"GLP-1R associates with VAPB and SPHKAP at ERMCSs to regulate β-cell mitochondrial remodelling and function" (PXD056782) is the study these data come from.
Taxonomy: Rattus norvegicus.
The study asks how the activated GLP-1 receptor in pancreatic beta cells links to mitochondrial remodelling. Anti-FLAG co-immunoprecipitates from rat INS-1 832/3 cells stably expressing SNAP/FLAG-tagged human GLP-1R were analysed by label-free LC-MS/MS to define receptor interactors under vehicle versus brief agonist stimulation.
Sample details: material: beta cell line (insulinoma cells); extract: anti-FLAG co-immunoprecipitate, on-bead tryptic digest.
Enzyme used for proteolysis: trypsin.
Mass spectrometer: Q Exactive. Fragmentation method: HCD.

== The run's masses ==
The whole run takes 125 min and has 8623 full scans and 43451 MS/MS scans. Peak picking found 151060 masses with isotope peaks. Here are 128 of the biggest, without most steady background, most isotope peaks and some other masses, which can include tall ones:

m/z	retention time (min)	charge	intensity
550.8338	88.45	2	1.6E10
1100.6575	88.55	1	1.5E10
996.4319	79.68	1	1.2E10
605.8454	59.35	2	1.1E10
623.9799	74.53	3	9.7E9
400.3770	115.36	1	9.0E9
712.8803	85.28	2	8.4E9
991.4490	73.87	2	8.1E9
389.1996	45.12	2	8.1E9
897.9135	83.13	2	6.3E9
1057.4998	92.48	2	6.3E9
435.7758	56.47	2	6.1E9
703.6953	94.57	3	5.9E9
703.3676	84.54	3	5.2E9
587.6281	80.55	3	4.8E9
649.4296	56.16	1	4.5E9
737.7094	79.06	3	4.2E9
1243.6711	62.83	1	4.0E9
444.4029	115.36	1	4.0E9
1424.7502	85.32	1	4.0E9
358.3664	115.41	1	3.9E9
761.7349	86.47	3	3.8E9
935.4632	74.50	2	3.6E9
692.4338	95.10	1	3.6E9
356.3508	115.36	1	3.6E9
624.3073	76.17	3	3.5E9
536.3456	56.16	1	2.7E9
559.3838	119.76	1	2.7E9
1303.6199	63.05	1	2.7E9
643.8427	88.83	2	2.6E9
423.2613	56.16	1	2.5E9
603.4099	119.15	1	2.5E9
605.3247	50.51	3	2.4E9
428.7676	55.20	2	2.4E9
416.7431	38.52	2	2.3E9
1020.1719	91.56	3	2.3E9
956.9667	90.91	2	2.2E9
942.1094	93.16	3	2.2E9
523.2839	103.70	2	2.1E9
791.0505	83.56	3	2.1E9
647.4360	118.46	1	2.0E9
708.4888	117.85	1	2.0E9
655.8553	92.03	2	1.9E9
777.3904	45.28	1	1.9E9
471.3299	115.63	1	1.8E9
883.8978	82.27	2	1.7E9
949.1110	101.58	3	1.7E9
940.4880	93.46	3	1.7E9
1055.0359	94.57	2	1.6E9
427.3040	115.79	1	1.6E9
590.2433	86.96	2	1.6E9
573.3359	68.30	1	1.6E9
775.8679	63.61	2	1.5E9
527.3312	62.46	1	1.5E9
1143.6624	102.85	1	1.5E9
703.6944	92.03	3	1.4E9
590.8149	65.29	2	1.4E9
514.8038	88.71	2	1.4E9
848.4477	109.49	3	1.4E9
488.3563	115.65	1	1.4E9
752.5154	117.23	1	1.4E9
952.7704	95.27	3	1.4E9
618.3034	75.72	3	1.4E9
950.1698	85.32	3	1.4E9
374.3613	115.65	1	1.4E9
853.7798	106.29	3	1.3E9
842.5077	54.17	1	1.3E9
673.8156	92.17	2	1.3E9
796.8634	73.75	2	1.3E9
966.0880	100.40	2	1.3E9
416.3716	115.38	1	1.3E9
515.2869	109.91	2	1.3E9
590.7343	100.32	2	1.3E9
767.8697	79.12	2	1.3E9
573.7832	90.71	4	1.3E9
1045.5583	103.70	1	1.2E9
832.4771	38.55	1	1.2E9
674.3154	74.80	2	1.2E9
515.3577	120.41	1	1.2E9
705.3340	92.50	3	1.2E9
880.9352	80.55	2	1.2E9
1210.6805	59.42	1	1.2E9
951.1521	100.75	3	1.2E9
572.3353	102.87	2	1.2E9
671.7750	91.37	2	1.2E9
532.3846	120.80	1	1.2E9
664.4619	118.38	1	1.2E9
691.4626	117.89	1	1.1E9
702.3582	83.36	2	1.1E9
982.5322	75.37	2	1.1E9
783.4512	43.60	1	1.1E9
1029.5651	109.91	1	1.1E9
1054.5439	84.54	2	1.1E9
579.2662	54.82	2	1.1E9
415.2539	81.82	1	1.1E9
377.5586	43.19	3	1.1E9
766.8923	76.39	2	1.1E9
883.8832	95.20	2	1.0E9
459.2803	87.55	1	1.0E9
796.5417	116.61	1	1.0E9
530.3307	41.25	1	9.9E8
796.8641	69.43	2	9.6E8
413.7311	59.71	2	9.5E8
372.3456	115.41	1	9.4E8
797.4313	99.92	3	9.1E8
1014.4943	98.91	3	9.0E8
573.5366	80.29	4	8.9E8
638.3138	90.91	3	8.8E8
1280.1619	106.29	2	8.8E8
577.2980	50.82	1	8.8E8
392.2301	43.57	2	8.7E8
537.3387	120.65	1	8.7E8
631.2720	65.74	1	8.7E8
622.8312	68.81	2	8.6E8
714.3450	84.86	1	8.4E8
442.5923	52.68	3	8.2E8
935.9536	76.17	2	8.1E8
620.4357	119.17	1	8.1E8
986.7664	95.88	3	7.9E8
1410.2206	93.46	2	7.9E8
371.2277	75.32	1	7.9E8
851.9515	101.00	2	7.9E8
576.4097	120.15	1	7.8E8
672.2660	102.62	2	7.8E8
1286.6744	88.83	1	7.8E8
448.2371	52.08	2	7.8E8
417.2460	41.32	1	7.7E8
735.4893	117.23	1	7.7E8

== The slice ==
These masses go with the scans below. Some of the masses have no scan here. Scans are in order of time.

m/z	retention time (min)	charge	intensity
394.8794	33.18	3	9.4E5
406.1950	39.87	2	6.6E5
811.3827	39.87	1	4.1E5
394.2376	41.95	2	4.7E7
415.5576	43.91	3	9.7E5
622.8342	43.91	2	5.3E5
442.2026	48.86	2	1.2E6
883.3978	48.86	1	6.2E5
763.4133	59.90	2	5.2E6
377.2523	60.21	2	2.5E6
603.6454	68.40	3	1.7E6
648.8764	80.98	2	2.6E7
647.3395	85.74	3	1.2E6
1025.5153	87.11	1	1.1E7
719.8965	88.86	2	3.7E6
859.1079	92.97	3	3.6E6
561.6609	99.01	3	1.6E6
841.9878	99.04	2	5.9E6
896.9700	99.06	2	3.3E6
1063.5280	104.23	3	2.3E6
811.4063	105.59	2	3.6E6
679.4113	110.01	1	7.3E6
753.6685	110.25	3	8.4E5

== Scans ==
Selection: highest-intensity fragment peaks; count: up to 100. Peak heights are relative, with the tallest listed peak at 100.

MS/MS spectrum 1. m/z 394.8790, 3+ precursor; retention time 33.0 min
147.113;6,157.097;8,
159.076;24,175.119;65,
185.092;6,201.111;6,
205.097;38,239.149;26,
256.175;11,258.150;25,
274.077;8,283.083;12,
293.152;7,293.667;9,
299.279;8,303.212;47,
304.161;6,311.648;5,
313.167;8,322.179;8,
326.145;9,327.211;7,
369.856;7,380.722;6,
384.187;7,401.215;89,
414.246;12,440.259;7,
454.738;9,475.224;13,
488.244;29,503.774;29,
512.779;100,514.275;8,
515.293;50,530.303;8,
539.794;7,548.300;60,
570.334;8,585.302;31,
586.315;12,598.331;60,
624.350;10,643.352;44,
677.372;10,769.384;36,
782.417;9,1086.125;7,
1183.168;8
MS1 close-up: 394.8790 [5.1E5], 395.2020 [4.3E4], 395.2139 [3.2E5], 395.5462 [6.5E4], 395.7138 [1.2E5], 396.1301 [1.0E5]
Potential peptides:
- SAVRPSPSPER (prob. 99%)
Fragment matches:
175.12	y1
304.16	y2
401.22	y3
201.11	y3^2
488.24	y4
585.30	y5
293.15	y5^2
769.38	y7
512.78	y9^2
548.30	y10^2
159.08	b2
258.15	b3
414.25	b4
598.33	b6
782.42	b8
384.19	y3-NH3
454.74	y8-NH3^2
503.77	y9-H2O^2
539.79	y10-NH3^2
677.37	b7-H2O
570.33	a6
157.10	internal PS-CO
185.09	internal PS
256.18	internal VR
440.26	internal VRPS

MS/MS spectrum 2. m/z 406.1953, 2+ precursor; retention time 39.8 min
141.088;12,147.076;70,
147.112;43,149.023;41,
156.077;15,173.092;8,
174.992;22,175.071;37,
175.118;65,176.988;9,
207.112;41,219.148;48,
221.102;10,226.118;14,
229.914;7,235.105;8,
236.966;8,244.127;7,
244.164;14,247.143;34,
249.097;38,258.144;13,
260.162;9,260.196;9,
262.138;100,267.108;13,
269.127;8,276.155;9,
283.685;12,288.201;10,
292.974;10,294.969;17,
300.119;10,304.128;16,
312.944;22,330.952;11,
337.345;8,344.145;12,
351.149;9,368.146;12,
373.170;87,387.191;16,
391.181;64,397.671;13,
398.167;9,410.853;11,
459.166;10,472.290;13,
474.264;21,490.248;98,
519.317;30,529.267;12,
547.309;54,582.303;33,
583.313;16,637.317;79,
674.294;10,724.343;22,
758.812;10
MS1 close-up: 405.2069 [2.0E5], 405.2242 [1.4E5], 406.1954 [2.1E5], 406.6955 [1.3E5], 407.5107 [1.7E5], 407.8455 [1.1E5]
Potential peptides:
- SSFVEDK (prob. 99%)
Fragment matches:
147.11	y1
262.14	y2
391.18	y3
490.25	y4
637.32	y5
724.34	y6
175.07	b2
244.13	y2-H2O
373.17	y3-H2O
304.13	b3-H2O
147.08	a2
207.11	internal SF-CO
219.15	internal FV-CO
235.11	internal SF
247.14	internal FV
344.15	internal VED

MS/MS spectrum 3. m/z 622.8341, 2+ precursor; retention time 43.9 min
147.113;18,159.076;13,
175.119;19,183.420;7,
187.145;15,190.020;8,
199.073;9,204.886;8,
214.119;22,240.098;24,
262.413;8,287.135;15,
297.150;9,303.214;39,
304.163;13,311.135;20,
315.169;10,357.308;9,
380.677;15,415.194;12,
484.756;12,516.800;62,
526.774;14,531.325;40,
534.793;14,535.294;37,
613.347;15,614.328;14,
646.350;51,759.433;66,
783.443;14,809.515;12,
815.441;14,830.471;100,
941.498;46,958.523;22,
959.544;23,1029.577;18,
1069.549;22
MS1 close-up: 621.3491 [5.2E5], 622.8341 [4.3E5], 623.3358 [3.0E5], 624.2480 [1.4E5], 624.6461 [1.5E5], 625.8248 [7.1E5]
Potential peptides:
- SAQQALDLDRK (prob. 99%)
Fragment matches:
147.11	y1
303.21	y2
531.33	y4
646.35	y5
759.43	y6
830.47	y7
958.52	y8
159.08	b2
287.14	b3
415.19	b4
315.17	y5-NH3^2
941.50	y8-NH3
534.79	y9-H2O^2

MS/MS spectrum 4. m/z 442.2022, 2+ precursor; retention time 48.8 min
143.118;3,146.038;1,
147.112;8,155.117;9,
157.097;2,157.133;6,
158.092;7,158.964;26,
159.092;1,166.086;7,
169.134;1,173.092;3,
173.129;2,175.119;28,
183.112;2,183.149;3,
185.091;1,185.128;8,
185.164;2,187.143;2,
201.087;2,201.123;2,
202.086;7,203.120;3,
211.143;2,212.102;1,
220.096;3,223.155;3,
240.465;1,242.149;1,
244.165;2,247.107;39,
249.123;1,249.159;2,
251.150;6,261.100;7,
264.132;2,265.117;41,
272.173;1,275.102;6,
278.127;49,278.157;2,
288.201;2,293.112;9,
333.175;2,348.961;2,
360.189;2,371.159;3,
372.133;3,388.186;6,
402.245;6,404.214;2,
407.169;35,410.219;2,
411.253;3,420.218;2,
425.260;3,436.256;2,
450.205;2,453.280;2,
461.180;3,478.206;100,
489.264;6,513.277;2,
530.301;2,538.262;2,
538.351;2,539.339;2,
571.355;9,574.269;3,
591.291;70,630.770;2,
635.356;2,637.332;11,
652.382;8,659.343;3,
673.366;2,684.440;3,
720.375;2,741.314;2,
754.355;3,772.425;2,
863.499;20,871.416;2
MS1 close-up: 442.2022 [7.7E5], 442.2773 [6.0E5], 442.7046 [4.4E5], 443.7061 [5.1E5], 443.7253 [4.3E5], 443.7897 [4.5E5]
Potential peptides:
- EYLAECR (prob. 99%)
Fragment matches:
175.12	y1
278.13	y2
407.17	y3
478.21	y4
591.29	y5
754.36	y6
293.11	b2
158.09	y1-NH3
261.10	y2-NH3
461.18	y4-NH3
574.27	y5-NH3
275.10	b2-H2O
388.19	b3-H2O
265.12	a2
157.13	internal LA-CO
173.09	internal AE-CO
185.13	internal LA
201.09	internal AE

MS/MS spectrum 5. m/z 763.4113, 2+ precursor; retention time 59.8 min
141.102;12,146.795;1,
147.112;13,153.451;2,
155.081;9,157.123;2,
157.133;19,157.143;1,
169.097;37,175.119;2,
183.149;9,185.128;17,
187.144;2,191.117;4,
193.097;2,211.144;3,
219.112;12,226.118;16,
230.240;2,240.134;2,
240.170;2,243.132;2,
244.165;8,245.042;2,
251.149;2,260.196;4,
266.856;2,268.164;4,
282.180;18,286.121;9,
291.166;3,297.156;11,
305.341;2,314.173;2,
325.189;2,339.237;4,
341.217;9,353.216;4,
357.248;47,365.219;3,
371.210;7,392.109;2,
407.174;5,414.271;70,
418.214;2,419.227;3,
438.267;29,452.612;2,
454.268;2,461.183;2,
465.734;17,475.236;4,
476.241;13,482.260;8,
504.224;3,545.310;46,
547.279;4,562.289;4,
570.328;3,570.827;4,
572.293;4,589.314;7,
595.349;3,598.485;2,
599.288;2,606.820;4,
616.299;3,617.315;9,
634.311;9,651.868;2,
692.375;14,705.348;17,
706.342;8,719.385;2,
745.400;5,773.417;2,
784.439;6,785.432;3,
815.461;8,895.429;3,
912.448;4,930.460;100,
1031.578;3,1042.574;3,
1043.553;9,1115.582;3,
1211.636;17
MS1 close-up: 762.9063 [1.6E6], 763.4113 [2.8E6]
Potential peptides:
- ALEPALPQASAGGAGSK isolated at M+1 (prob. 90%)
Fragment matches:
147.11	y1
291.17	y3
419.23	y5
476.24	y6
547.28	y7
634.31	y8
705.35	y9
930.46	y11
465.73	y11^2
1043.55	y12
1211.64	y14
185.13	b2
314.17	b3
482.26	b5
595.35	b6
616.30	y8-H2O
912.45	y11-H2O
157.13	a2
454.27	a5
282.18	internal PAL
297.16	internal PQA

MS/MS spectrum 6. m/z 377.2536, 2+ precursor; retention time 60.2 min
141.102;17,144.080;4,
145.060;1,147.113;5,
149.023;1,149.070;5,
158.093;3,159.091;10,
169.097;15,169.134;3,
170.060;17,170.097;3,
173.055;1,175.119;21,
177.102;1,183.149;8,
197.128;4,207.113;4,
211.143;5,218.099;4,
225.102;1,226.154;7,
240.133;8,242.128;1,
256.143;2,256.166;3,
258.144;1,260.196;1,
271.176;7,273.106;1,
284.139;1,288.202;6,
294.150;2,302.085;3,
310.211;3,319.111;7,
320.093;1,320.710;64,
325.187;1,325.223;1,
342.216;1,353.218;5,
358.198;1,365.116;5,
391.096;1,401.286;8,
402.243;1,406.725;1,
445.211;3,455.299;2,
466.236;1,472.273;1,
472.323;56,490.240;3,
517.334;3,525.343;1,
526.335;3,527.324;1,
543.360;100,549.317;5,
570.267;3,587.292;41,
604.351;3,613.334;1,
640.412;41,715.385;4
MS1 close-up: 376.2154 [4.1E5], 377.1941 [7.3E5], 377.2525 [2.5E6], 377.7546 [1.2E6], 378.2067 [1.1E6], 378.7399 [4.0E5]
Potential peptides:
- LPAAILR (prob. 75%)
- LPAALLR (prob. 25%)
Leucine and isoleucine cannot be told apart here.
Fragment matches (top candidate):
175.12	y1
288.20	y2
401.29	y3
472.32	y4
543.36	y5
640.41	y6
320.71	y6^2
211.14	b2
353.22	b4
158.09	y1-NH3
271.18	y2-NH3
455.30	y4-NH3
526.34	y5-NH3
183.15	a2
325.22	a4
141.10	internal PA-CO
169.10	internal PA
240.13	internal PAA
256.17	internal AAI

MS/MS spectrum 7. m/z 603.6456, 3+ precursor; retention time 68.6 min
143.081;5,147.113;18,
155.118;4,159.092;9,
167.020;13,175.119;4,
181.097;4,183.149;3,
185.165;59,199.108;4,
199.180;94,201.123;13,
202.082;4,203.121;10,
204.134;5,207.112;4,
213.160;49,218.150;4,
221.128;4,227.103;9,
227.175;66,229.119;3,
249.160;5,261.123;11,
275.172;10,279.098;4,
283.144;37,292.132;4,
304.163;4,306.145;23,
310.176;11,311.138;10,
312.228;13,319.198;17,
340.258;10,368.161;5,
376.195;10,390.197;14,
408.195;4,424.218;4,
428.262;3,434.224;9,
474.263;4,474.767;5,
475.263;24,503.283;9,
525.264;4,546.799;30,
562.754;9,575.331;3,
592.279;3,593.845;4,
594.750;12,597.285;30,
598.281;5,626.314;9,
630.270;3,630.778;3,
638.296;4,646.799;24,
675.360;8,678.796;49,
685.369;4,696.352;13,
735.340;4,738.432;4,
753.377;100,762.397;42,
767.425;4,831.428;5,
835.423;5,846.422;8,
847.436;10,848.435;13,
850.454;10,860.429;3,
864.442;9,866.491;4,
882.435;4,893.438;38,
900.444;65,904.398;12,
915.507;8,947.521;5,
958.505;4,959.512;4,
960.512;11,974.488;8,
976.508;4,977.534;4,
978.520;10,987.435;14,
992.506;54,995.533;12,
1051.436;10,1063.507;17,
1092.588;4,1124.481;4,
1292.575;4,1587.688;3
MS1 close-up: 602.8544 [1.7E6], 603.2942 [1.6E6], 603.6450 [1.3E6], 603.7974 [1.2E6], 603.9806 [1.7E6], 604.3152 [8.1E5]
Potential peptides:
- LILLPAHM[+15.9949]YDTTNYK (prob. 99%)
Fragment matches:
147.11	y1
310.18	y2
424.22	y3
525.26	y4
626.31	y5
904.40	y7
1051.44	y8
594.75	y9^2
630.27	y10^2
678.80	y11^2
735.34	y12^2
227.18	b2
340.26	b3
987.44	y8-CH4SO
562.75	y9-CH4SO^2
646.80	y11-CH4SO^2
199.18	a2
Likely co-fragmented peptide: AAYFGVYDTAK [z=2] - b2 143.08, y2 218.15, b3 306.15, y3 319.20, y4 434.22, y5 597.29, y6 696.35, y7 753.38, y8 900.44, y9 1063.51

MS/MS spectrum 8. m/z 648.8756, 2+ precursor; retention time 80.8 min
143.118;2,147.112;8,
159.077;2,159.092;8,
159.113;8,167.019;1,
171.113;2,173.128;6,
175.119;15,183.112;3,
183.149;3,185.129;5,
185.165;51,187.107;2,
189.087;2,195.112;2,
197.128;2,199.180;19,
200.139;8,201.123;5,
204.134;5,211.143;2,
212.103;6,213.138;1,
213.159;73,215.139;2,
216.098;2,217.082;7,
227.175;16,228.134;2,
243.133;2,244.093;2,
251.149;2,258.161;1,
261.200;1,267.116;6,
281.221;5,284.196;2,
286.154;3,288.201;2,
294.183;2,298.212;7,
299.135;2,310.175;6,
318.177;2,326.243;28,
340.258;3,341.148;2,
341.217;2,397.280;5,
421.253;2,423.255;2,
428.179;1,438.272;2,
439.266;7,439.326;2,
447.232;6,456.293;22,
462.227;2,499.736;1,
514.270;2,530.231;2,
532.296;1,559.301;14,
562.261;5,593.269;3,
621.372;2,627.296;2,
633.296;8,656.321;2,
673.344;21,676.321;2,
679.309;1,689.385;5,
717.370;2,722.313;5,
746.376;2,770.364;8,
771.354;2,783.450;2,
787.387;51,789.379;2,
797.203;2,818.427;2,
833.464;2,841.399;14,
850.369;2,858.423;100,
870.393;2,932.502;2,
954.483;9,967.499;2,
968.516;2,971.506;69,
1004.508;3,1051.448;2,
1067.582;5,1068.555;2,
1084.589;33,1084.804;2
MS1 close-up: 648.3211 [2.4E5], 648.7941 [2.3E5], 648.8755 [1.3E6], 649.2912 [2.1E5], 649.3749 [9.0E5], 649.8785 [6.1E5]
Potential peptides:
- LVILANNCPALR (prob. 99%)
Fragment matches:
175.12	y1
288.20	y2
456.29	y4
559.30	y5
673.34	y6
787.39	y7
858.42	y8
971.51	y9
1084.59	y10
213.16	b2
326.24	b3
439.33	b4
439.27	y4-NH3
656.32	y6-NH3
770.36	y7-NH3
841.40	y8-NH3
954.48	y9-NH3
185.17	a2
185.13	internal LA
199.18	internal IL-CO
227.18	internal IL
298.21	internal ILA
397.28	internal VILA

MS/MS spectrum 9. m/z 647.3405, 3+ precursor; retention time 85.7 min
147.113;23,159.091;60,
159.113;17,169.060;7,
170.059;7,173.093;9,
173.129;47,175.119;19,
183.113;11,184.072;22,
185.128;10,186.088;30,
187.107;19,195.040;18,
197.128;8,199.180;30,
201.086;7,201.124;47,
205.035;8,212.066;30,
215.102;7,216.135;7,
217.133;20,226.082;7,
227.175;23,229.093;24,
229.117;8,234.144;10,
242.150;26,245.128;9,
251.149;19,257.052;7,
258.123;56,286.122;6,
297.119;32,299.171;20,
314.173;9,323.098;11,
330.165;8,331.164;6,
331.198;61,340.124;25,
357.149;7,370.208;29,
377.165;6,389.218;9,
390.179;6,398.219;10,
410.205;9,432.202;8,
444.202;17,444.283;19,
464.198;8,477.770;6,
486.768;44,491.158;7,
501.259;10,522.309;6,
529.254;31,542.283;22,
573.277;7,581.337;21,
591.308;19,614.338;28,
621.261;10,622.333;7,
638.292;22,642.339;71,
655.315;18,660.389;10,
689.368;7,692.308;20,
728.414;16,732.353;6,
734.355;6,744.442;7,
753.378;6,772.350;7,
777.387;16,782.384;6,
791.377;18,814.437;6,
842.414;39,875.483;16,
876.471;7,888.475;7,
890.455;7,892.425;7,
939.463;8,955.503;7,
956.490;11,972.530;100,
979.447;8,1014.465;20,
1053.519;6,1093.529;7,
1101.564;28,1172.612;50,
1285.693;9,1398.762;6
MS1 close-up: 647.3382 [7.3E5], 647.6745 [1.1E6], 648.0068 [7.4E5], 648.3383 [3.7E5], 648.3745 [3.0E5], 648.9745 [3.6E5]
Potential peptides:
- NNQGQLIAEPFFHLPSK (prob. 99%)
Fragment matches:
147.11	y1
234.14	y2
331.20	y3
444.28	y4
581.34	y5
728.41	y6
875.48	y7
972.53	y8
486.77	y8^2
1101.56	y9
1172.61	y10
1285.69	y11
1398.76	y12
229.09	b2
357.15	b3
655.32	b6
216.14	y2-H2O
314.17	y3-NH3
955.50	y8-NH3
477.77	y8-H2O^2
542.28	y9-H2O^2
212.07	b2-NH3
340.12	b3-NH3
638.29	b6-NH3
299.17	internal GQL
398.22	internal FHL
432.20	internal FFH
529.25	internal PFFH
642.34	internal PFFHL

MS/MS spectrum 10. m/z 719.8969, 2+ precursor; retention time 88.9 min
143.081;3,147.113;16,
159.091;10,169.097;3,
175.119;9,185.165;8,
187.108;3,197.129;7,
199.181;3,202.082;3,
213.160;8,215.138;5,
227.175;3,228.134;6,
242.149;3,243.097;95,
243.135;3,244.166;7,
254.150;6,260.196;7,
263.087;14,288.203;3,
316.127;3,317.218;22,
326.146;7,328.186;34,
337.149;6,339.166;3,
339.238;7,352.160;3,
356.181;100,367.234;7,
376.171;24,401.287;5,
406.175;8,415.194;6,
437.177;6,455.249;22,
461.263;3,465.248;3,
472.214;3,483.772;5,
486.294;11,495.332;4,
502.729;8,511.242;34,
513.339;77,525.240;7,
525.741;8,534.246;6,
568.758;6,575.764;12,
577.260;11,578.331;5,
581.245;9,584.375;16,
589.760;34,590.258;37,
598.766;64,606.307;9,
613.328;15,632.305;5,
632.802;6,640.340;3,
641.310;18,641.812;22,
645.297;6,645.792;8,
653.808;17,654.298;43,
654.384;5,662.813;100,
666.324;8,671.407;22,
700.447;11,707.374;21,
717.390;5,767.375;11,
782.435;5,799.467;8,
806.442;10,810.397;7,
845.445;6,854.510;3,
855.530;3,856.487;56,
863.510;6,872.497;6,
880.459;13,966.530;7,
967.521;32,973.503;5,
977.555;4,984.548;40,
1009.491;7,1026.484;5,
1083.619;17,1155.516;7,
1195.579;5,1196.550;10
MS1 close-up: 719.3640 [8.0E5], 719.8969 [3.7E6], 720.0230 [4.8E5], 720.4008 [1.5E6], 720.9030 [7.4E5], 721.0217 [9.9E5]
Potential peptides:
- [+42.0106]-AELVQGQSAPVGLK (prob. 99%)
Fragment matches:
147.11	y1
260.20	y2
317.22	y3
513.34	y5
584.38	y6
671.41	y7
799.47	y8
856.49	y9
984.55	y10
1083.62	y11
243.10	b2
356.18	b3
455.25	b4
654.38	y7-NH3
782.44	y8-NH3
966.53	y10-H2O
967.52	y10-NH3
483.77	y10-H2O^2
328.19	a3
169.10	internal AP
185.17	internal LV-CO
197.13	internal PV
213.16	internal LV
215.14	internal EL-CO
228.13	internal VQ
243.14	internal EL
254.15	internal PVG
367.23	internal PVGL

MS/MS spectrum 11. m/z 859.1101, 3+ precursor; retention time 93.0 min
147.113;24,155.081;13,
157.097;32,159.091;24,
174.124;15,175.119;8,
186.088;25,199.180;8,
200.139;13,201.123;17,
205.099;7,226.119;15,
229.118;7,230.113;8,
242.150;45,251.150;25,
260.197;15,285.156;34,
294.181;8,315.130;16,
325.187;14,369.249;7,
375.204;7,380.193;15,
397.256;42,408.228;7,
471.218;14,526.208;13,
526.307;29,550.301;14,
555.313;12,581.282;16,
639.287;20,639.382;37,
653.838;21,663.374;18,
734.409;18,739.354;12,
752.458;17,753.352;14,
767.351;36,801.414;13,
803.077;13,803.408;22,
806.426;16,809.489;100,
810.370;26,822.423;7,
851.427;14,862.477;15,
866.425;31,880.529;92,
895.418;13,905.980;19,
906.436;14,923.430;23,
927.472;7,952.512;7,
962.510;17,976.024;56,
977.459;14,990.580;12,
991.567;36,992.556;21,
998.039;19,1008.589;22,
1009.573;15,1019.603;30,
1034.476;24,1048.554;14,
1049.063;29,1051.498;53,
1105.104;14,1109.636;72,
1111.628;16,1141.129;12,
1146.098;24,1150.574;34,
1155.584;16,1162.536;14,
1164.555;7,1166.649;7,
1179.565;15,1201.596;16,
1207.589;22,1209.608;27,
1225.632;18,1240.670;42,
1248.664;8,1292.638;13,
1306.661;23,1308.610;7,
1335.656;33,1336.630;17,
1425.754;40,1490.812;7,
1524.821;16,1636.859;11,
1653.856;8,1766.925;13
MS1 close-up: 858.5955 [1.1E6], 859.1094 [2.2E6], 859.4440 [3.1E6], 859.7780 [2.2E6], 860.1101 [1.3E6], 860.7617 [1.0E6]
Potential peptides:
- [+43.0058]-LQGEMAHIQVGQMTQAGLLEHLK (prob. 85%)
Fragment matches:
147.11	y1
260.20	y2
397.26	y3
526.31	y4
639.38	y5
752.46	y6
809.49	y7
880.53	y8
1008.59	y9
1109.64	y10
555.31	y10^2
1240.67	y11
1425.75	y13
1524.82	y14
1146.10	y21^2
157.10	b1
285.16	b2
471.22	b4
810.37	b7
923.43	b8
1051.50	b9
1150.57	b10
1207.59	b11
1335.66	b12
990.58	y9-H2O
991.57	y9-NH3
1201.60	y22-NH3^2
1034.48	b9-NH3
186.09	internal QG
230.11	internal TQ
242.15	internal IQ
251.15	internal HI
315.13	internal QGE
380.19	internal LEH

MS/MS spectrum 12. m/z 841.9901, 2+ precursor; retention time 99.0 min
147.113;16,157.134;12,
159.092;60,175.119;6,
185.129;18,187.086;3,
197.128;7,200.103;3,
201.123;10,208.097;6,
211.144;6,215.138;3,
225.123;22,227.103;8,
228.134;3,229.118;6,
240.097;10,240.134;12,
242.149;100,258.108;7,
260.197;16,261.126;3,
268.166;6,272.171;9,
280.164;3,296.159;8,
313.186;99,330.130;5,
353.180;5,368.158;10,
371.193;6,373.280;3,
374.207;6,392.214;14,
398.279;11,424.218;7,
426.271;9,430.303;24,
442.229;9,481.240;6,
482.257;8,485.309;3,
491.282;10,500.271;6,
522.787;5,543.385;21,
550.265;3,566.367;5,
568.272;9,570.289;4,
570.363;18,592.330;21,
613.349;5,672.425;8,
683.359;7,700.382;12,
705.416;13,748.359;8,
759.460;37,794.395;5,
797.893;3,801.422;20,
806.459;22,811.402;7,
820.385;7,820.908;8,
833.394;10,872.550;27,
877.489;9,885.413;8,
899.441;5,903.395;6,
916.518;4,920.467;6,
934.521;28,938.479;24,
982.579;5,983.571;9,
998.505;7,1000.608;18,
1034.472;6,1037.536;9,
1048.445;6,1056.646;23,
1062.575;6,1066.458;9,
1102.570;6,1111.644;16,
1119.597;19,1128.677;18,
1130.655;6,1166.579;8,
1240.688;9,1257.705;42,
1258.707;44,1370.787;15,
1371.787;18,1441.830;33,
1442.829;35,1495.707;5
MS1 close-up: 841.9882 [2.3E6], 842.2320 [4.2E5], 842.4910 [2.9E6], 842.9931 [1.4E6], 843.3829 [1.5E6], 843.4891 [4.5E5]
Potential peptides:
- LQAIEQQLSELGLLK (prob. 99%)
Fragment matches:
147.11	y1
260.20	y2
373.28	y3
430.30	y4
543.39	y5
672.43	y6
759.46	y7
872.55	y8
1000.61	y9
1257.71	y11
1370.79	y12
1441.83	y13
242.15	b2
313.19	b3
426.27	b4
983.57	y9-NH3
1111.64	y10-NH3
1240.69	y11-NH3
225.12	b2-NH3
296.16	b3-NH3
398.28	a4
157.13	internal AI-CO
185.13	internal AI
200.10	internal QA
201.12	internal LS
240.10	internal EQ-H2O
258.11	internal EQ
353.18	internal IEQ-H2O
371.19	internal IEQ
442.23	internal QAIE
1258.71	y11+i
1371.79	y12+i
1442.83	y13+i

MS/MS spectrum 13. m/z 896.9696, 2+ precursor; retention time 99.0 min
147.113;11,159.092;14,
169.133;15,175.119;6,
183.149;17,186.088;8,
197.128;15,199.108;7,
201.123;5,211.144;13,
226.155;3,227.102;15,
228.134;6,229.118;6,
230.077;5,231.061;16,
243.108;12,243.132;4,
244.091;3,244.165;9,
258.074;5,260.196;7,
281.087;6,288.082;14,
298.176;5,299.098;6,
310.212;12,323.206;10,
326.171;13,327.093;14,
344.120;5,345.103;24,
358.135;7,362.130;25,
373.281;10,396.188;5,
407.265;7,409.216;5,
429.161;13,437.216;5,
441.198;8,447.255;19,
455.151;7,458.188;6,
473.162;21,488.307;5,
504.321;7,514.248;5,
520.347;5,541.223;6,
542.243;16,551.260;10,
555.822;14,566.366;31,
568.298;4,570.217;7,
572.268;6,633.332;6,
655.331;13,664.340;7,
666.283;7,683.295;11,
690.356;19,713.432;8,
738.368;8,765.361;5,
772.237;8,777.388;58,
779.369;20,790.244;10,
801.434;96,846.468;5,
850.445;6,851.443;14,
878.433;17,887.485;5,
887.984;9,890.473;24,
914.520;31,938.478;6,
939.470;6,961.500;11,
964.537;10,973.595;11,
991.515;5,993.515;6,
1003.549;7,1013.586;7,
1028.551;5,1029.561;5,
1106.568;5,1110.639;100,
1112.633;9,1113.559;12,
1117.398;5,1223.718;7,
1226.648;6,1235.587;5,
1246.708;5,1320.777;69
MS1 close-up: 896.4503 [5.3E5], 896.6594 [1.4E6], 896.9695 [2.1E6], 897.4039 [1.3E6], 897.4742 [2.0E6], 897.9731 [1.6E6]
Potential peptides:
- DDGGQPLPVLPSEDLLK (prob. 99%)
Fragment matches:
147.11	y1
260.20	y2
373.28	y3
488.31	y4
801.43	y7
914.52	y8
1013.59	y9
1110.64	y10
555.82	y10^2
1223.72	y11
1320.78	y12
231.06	b2
288.08	b3
345.10	b4
473.16	b5
570.22	b6
683.30	b7
327.09	b4-H2O
455.15	b5-H2O
230.08	internal DGG
243.11	internal GGQ
298.18	internal LPS
310.21	internal LPV
358.14	internal DGGQ
407.27	internal PLPV
429.16	internal PSED
520.35	internal PLPVL
542.24	internal PSEDL
655.33	internal PSEDLL

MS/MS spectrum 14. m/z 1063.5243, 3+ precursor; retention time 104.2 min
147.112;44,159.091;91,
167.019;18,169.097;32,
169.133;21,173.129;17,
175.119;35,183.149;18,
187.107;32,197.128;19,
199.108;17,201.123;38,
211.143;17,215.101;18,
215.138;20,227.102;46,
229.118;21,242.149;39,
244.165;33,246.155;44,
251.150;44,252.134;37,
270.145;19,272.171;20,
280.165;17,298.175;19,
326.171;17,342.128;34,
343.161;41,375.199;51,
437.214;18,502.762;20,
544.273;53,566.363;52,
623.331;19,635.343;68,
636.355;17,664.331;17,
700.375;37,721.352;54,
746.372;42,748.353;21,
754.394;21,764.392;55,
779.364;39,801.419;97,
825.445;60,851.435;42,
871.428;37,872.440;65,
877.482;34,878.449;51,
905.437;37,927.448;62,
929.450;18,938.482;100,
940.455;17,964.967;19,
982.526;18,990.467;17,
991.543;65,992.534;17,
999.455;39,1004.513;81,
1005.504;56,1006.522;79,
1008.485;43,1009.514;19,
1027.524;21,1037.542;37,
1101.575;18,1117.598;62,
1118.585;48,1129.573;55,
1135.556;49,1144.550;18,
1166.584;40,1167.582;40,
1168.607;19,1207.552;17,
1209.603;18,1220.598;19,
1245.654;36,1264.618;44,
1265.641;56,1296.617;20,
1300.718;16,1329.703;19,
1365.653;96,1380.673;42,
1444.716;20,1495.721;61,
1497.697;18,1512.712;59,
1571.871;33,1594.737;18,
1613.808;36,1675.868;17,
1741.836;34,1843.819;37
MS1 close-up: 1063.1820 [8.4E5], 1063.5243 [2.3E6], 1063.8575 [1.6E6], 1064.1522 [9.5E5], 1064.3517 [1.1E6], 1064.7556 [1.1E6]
Potential peptides:
- LHPDLQSNVLQVDSEFTEEEIEFLEAR isolated at M+1 (prob. 99%)
Fragment matches:
175.12	y1
246.16	y2
375.20	y3
635.34	y5
764.39	y6
877.48	y7
1006.52	y8
1135.56	y9
1264.62	y10
1365.65	y11
1512.71	y12
1843.82	y15
251.15	b2
905.44	b8
1004.51	b9
502.76	b9^2
1117.60	b10
1245.65	b11
623.33	b11^2
746.37	y6-H2O
748.35	y12-NH3^2
326.17	internal PDL
343.16	internal QVD

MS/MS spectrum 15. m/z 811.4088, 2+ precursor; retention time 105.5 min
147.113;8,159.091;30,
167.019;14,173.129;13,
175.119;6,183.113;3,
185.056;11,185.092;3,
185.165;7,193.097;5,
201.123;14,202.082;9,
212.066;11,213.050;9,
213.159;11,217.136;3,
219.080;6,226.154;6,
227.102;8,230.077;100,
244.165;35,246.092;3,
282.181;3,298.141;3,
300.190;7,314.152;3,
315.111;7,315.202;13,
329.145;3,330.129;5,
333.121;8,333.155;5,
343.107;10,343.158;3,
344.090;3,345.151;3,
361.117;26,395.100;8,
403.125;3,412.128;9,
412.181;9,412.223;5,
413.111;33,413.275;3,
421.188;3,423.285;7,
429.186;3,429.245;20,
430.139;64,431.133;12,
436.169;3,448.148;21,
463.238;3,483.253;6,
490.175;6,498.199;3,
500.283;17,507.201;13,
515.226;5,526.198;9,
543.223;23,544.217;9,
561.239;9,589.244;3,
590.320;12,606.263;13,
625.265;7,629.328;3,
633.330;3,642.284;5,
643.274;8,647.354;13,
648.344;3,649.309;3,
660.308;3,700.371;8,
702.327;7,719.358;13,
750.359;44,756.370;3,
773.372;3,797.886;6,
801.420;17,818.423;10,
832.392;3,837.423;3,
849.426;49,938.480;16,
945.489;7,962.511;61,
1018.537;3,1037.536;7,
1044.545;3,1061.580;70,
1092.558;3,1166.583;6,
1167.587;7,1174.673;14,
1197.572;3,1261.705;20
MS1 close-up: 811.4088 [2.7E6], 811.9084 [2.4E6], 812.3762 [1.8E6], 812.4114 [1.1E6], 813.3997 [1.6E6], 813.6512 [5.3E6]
Potential peptides:
- DNMSIVLVCFANAPK (prob. 99%)
Fragment matches:
147.11	y1
244.17	y2
315.20	y3
429.25	y4
500.28	y5
647.35	y6
750.36	y7
849.43	y8
962.51	y9
1061.58	y10
1174.67	y11
1261.71	y12
230.08	b2
361.12	b3
448.15	b4
660.31	b6
226.15	y2-H2O
483.25	y5-NH3
945.49	y9-NH3
1044.55	y10-NH3
212.07	b2-H2O
213.05	b2-NH3
343.11	b3-H2O
344.09	b3-NH3
430.14	b4-H2O
543.22	b5-H2O
642.28	b6-H2O
643.27	b6-NH3
202.08	a2
333.12	a3
173.13	internal SI-CO
183.11	internal SI-H2O
185.17	internal IV-CO
201.12	internal SI
213.16	internal IV
219.08	internal MS
246.09	internal NM
282.18	internal SIV-H2O
300.19	internal SIV
333.16	internal FAN
413.28	internal SIVL
421.19	internal VCFA
463.24	internal LVCF

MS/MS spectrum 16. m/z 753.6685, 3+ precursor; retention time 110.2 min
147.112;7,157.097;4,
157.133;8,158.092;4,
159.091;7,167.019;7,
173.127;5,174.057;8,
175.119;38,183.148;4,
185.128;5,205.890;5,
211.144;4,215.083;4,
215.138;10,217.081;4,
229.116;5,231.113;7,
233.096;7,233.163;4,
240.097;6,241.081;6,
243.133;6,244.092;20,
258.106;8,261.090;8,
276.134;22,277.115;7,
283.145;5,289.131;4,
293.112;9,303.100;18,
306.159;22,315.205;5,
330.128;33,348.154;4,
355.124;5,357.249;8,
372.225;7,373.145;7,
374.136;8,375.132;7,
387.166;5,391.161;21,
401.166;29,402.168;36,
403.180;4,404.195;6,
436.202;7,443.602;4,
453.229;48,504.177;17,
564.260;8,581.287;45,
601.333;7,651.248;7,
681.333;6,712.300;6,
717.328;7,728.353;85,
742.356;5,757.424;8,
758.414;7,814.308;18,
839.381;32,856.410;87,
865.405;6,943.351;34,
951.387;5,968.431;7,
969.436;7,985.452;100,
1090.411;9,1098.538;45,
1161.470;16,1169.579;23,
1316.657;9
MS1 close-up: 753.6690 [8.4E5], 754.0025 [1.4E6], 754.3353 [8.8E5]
Potential peptides:
- MENEFYEFALEQFQFMR (prob. 99%)
Fragment matches:
175.12	y1
306.16	y2
453.23	y3
581.29	y4
728.35	y5
856.41	y6
985.45	y7
1098.54	y8
1169.58	y9
1316.66	y10
261.09	b2
375.13	b3
504.18	b4
651.25	b5
814.31	b6
943.35	b7
1090.41	b8
1161.47	b9
158.09	y1-NH3
289.13	y2-NH3
436.20	y3-NH3
564.26	y4-NH3
839.38	y6-NH3
968.43	y7-NH3
233.10	a2
157.13	internal AL-CO
185.13	internal AL
215.14	internal LE-CO
240.10	internal EQ-H2O
243.13	internal LE
244.09	internal EN
258.11	internal EQ
276.13	internal QF
293.11	internal YE
348.15	internal EFA
391.16	internal NEF
404.20	internal QFQ
969.44	y7-NH3+i

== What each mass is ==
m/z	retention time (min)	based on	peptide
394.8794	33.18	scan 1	SAVRPSPSPER
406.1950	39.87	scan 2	SSFVEDK
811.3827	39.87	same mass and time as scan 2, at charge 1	SSFVEDK
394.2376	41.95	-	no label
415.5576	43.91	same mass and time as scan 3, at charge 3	SAQQALDLDRK
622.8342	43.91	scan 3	SAQQALDLDRK
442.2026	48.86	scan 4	EYLAECR
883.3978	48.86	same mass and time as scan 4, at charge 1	EYLAECR
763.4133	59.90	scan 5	ALEPALPQASAGGAGSK isolated at M+1
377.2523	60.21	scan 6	LPAAILR (I or L uncertain)
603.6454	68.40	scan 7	LILLPAHM[+15.9949]YDTTNYK
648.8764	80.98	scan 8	LVILANNCPALR
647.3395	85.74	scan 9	NNQGQLIAEPFFHLPSK
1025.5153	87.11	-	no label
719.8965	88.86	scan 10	[+42.0106]-AELVQGQSAPVGLK
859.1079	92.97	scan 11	[+43.0058]-LQGEMAHIQVGQMTQAGLLEHLK
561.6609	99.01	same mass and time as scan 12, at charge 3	LQAIEQQLSELGLLK
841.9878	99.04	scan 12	LQAIEQQLSELGLLK
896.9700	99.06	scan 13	DDGGQPLPVLPSEDLLK
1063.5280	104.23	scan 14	LHPDLQSNVLQVDSEFTEEEIEFLEAR isolated at M+1
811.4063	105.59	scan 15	DNMSIVLVCFANAPK
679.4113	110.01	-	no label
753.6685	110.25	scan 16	MENEFYEFALEQFQFMR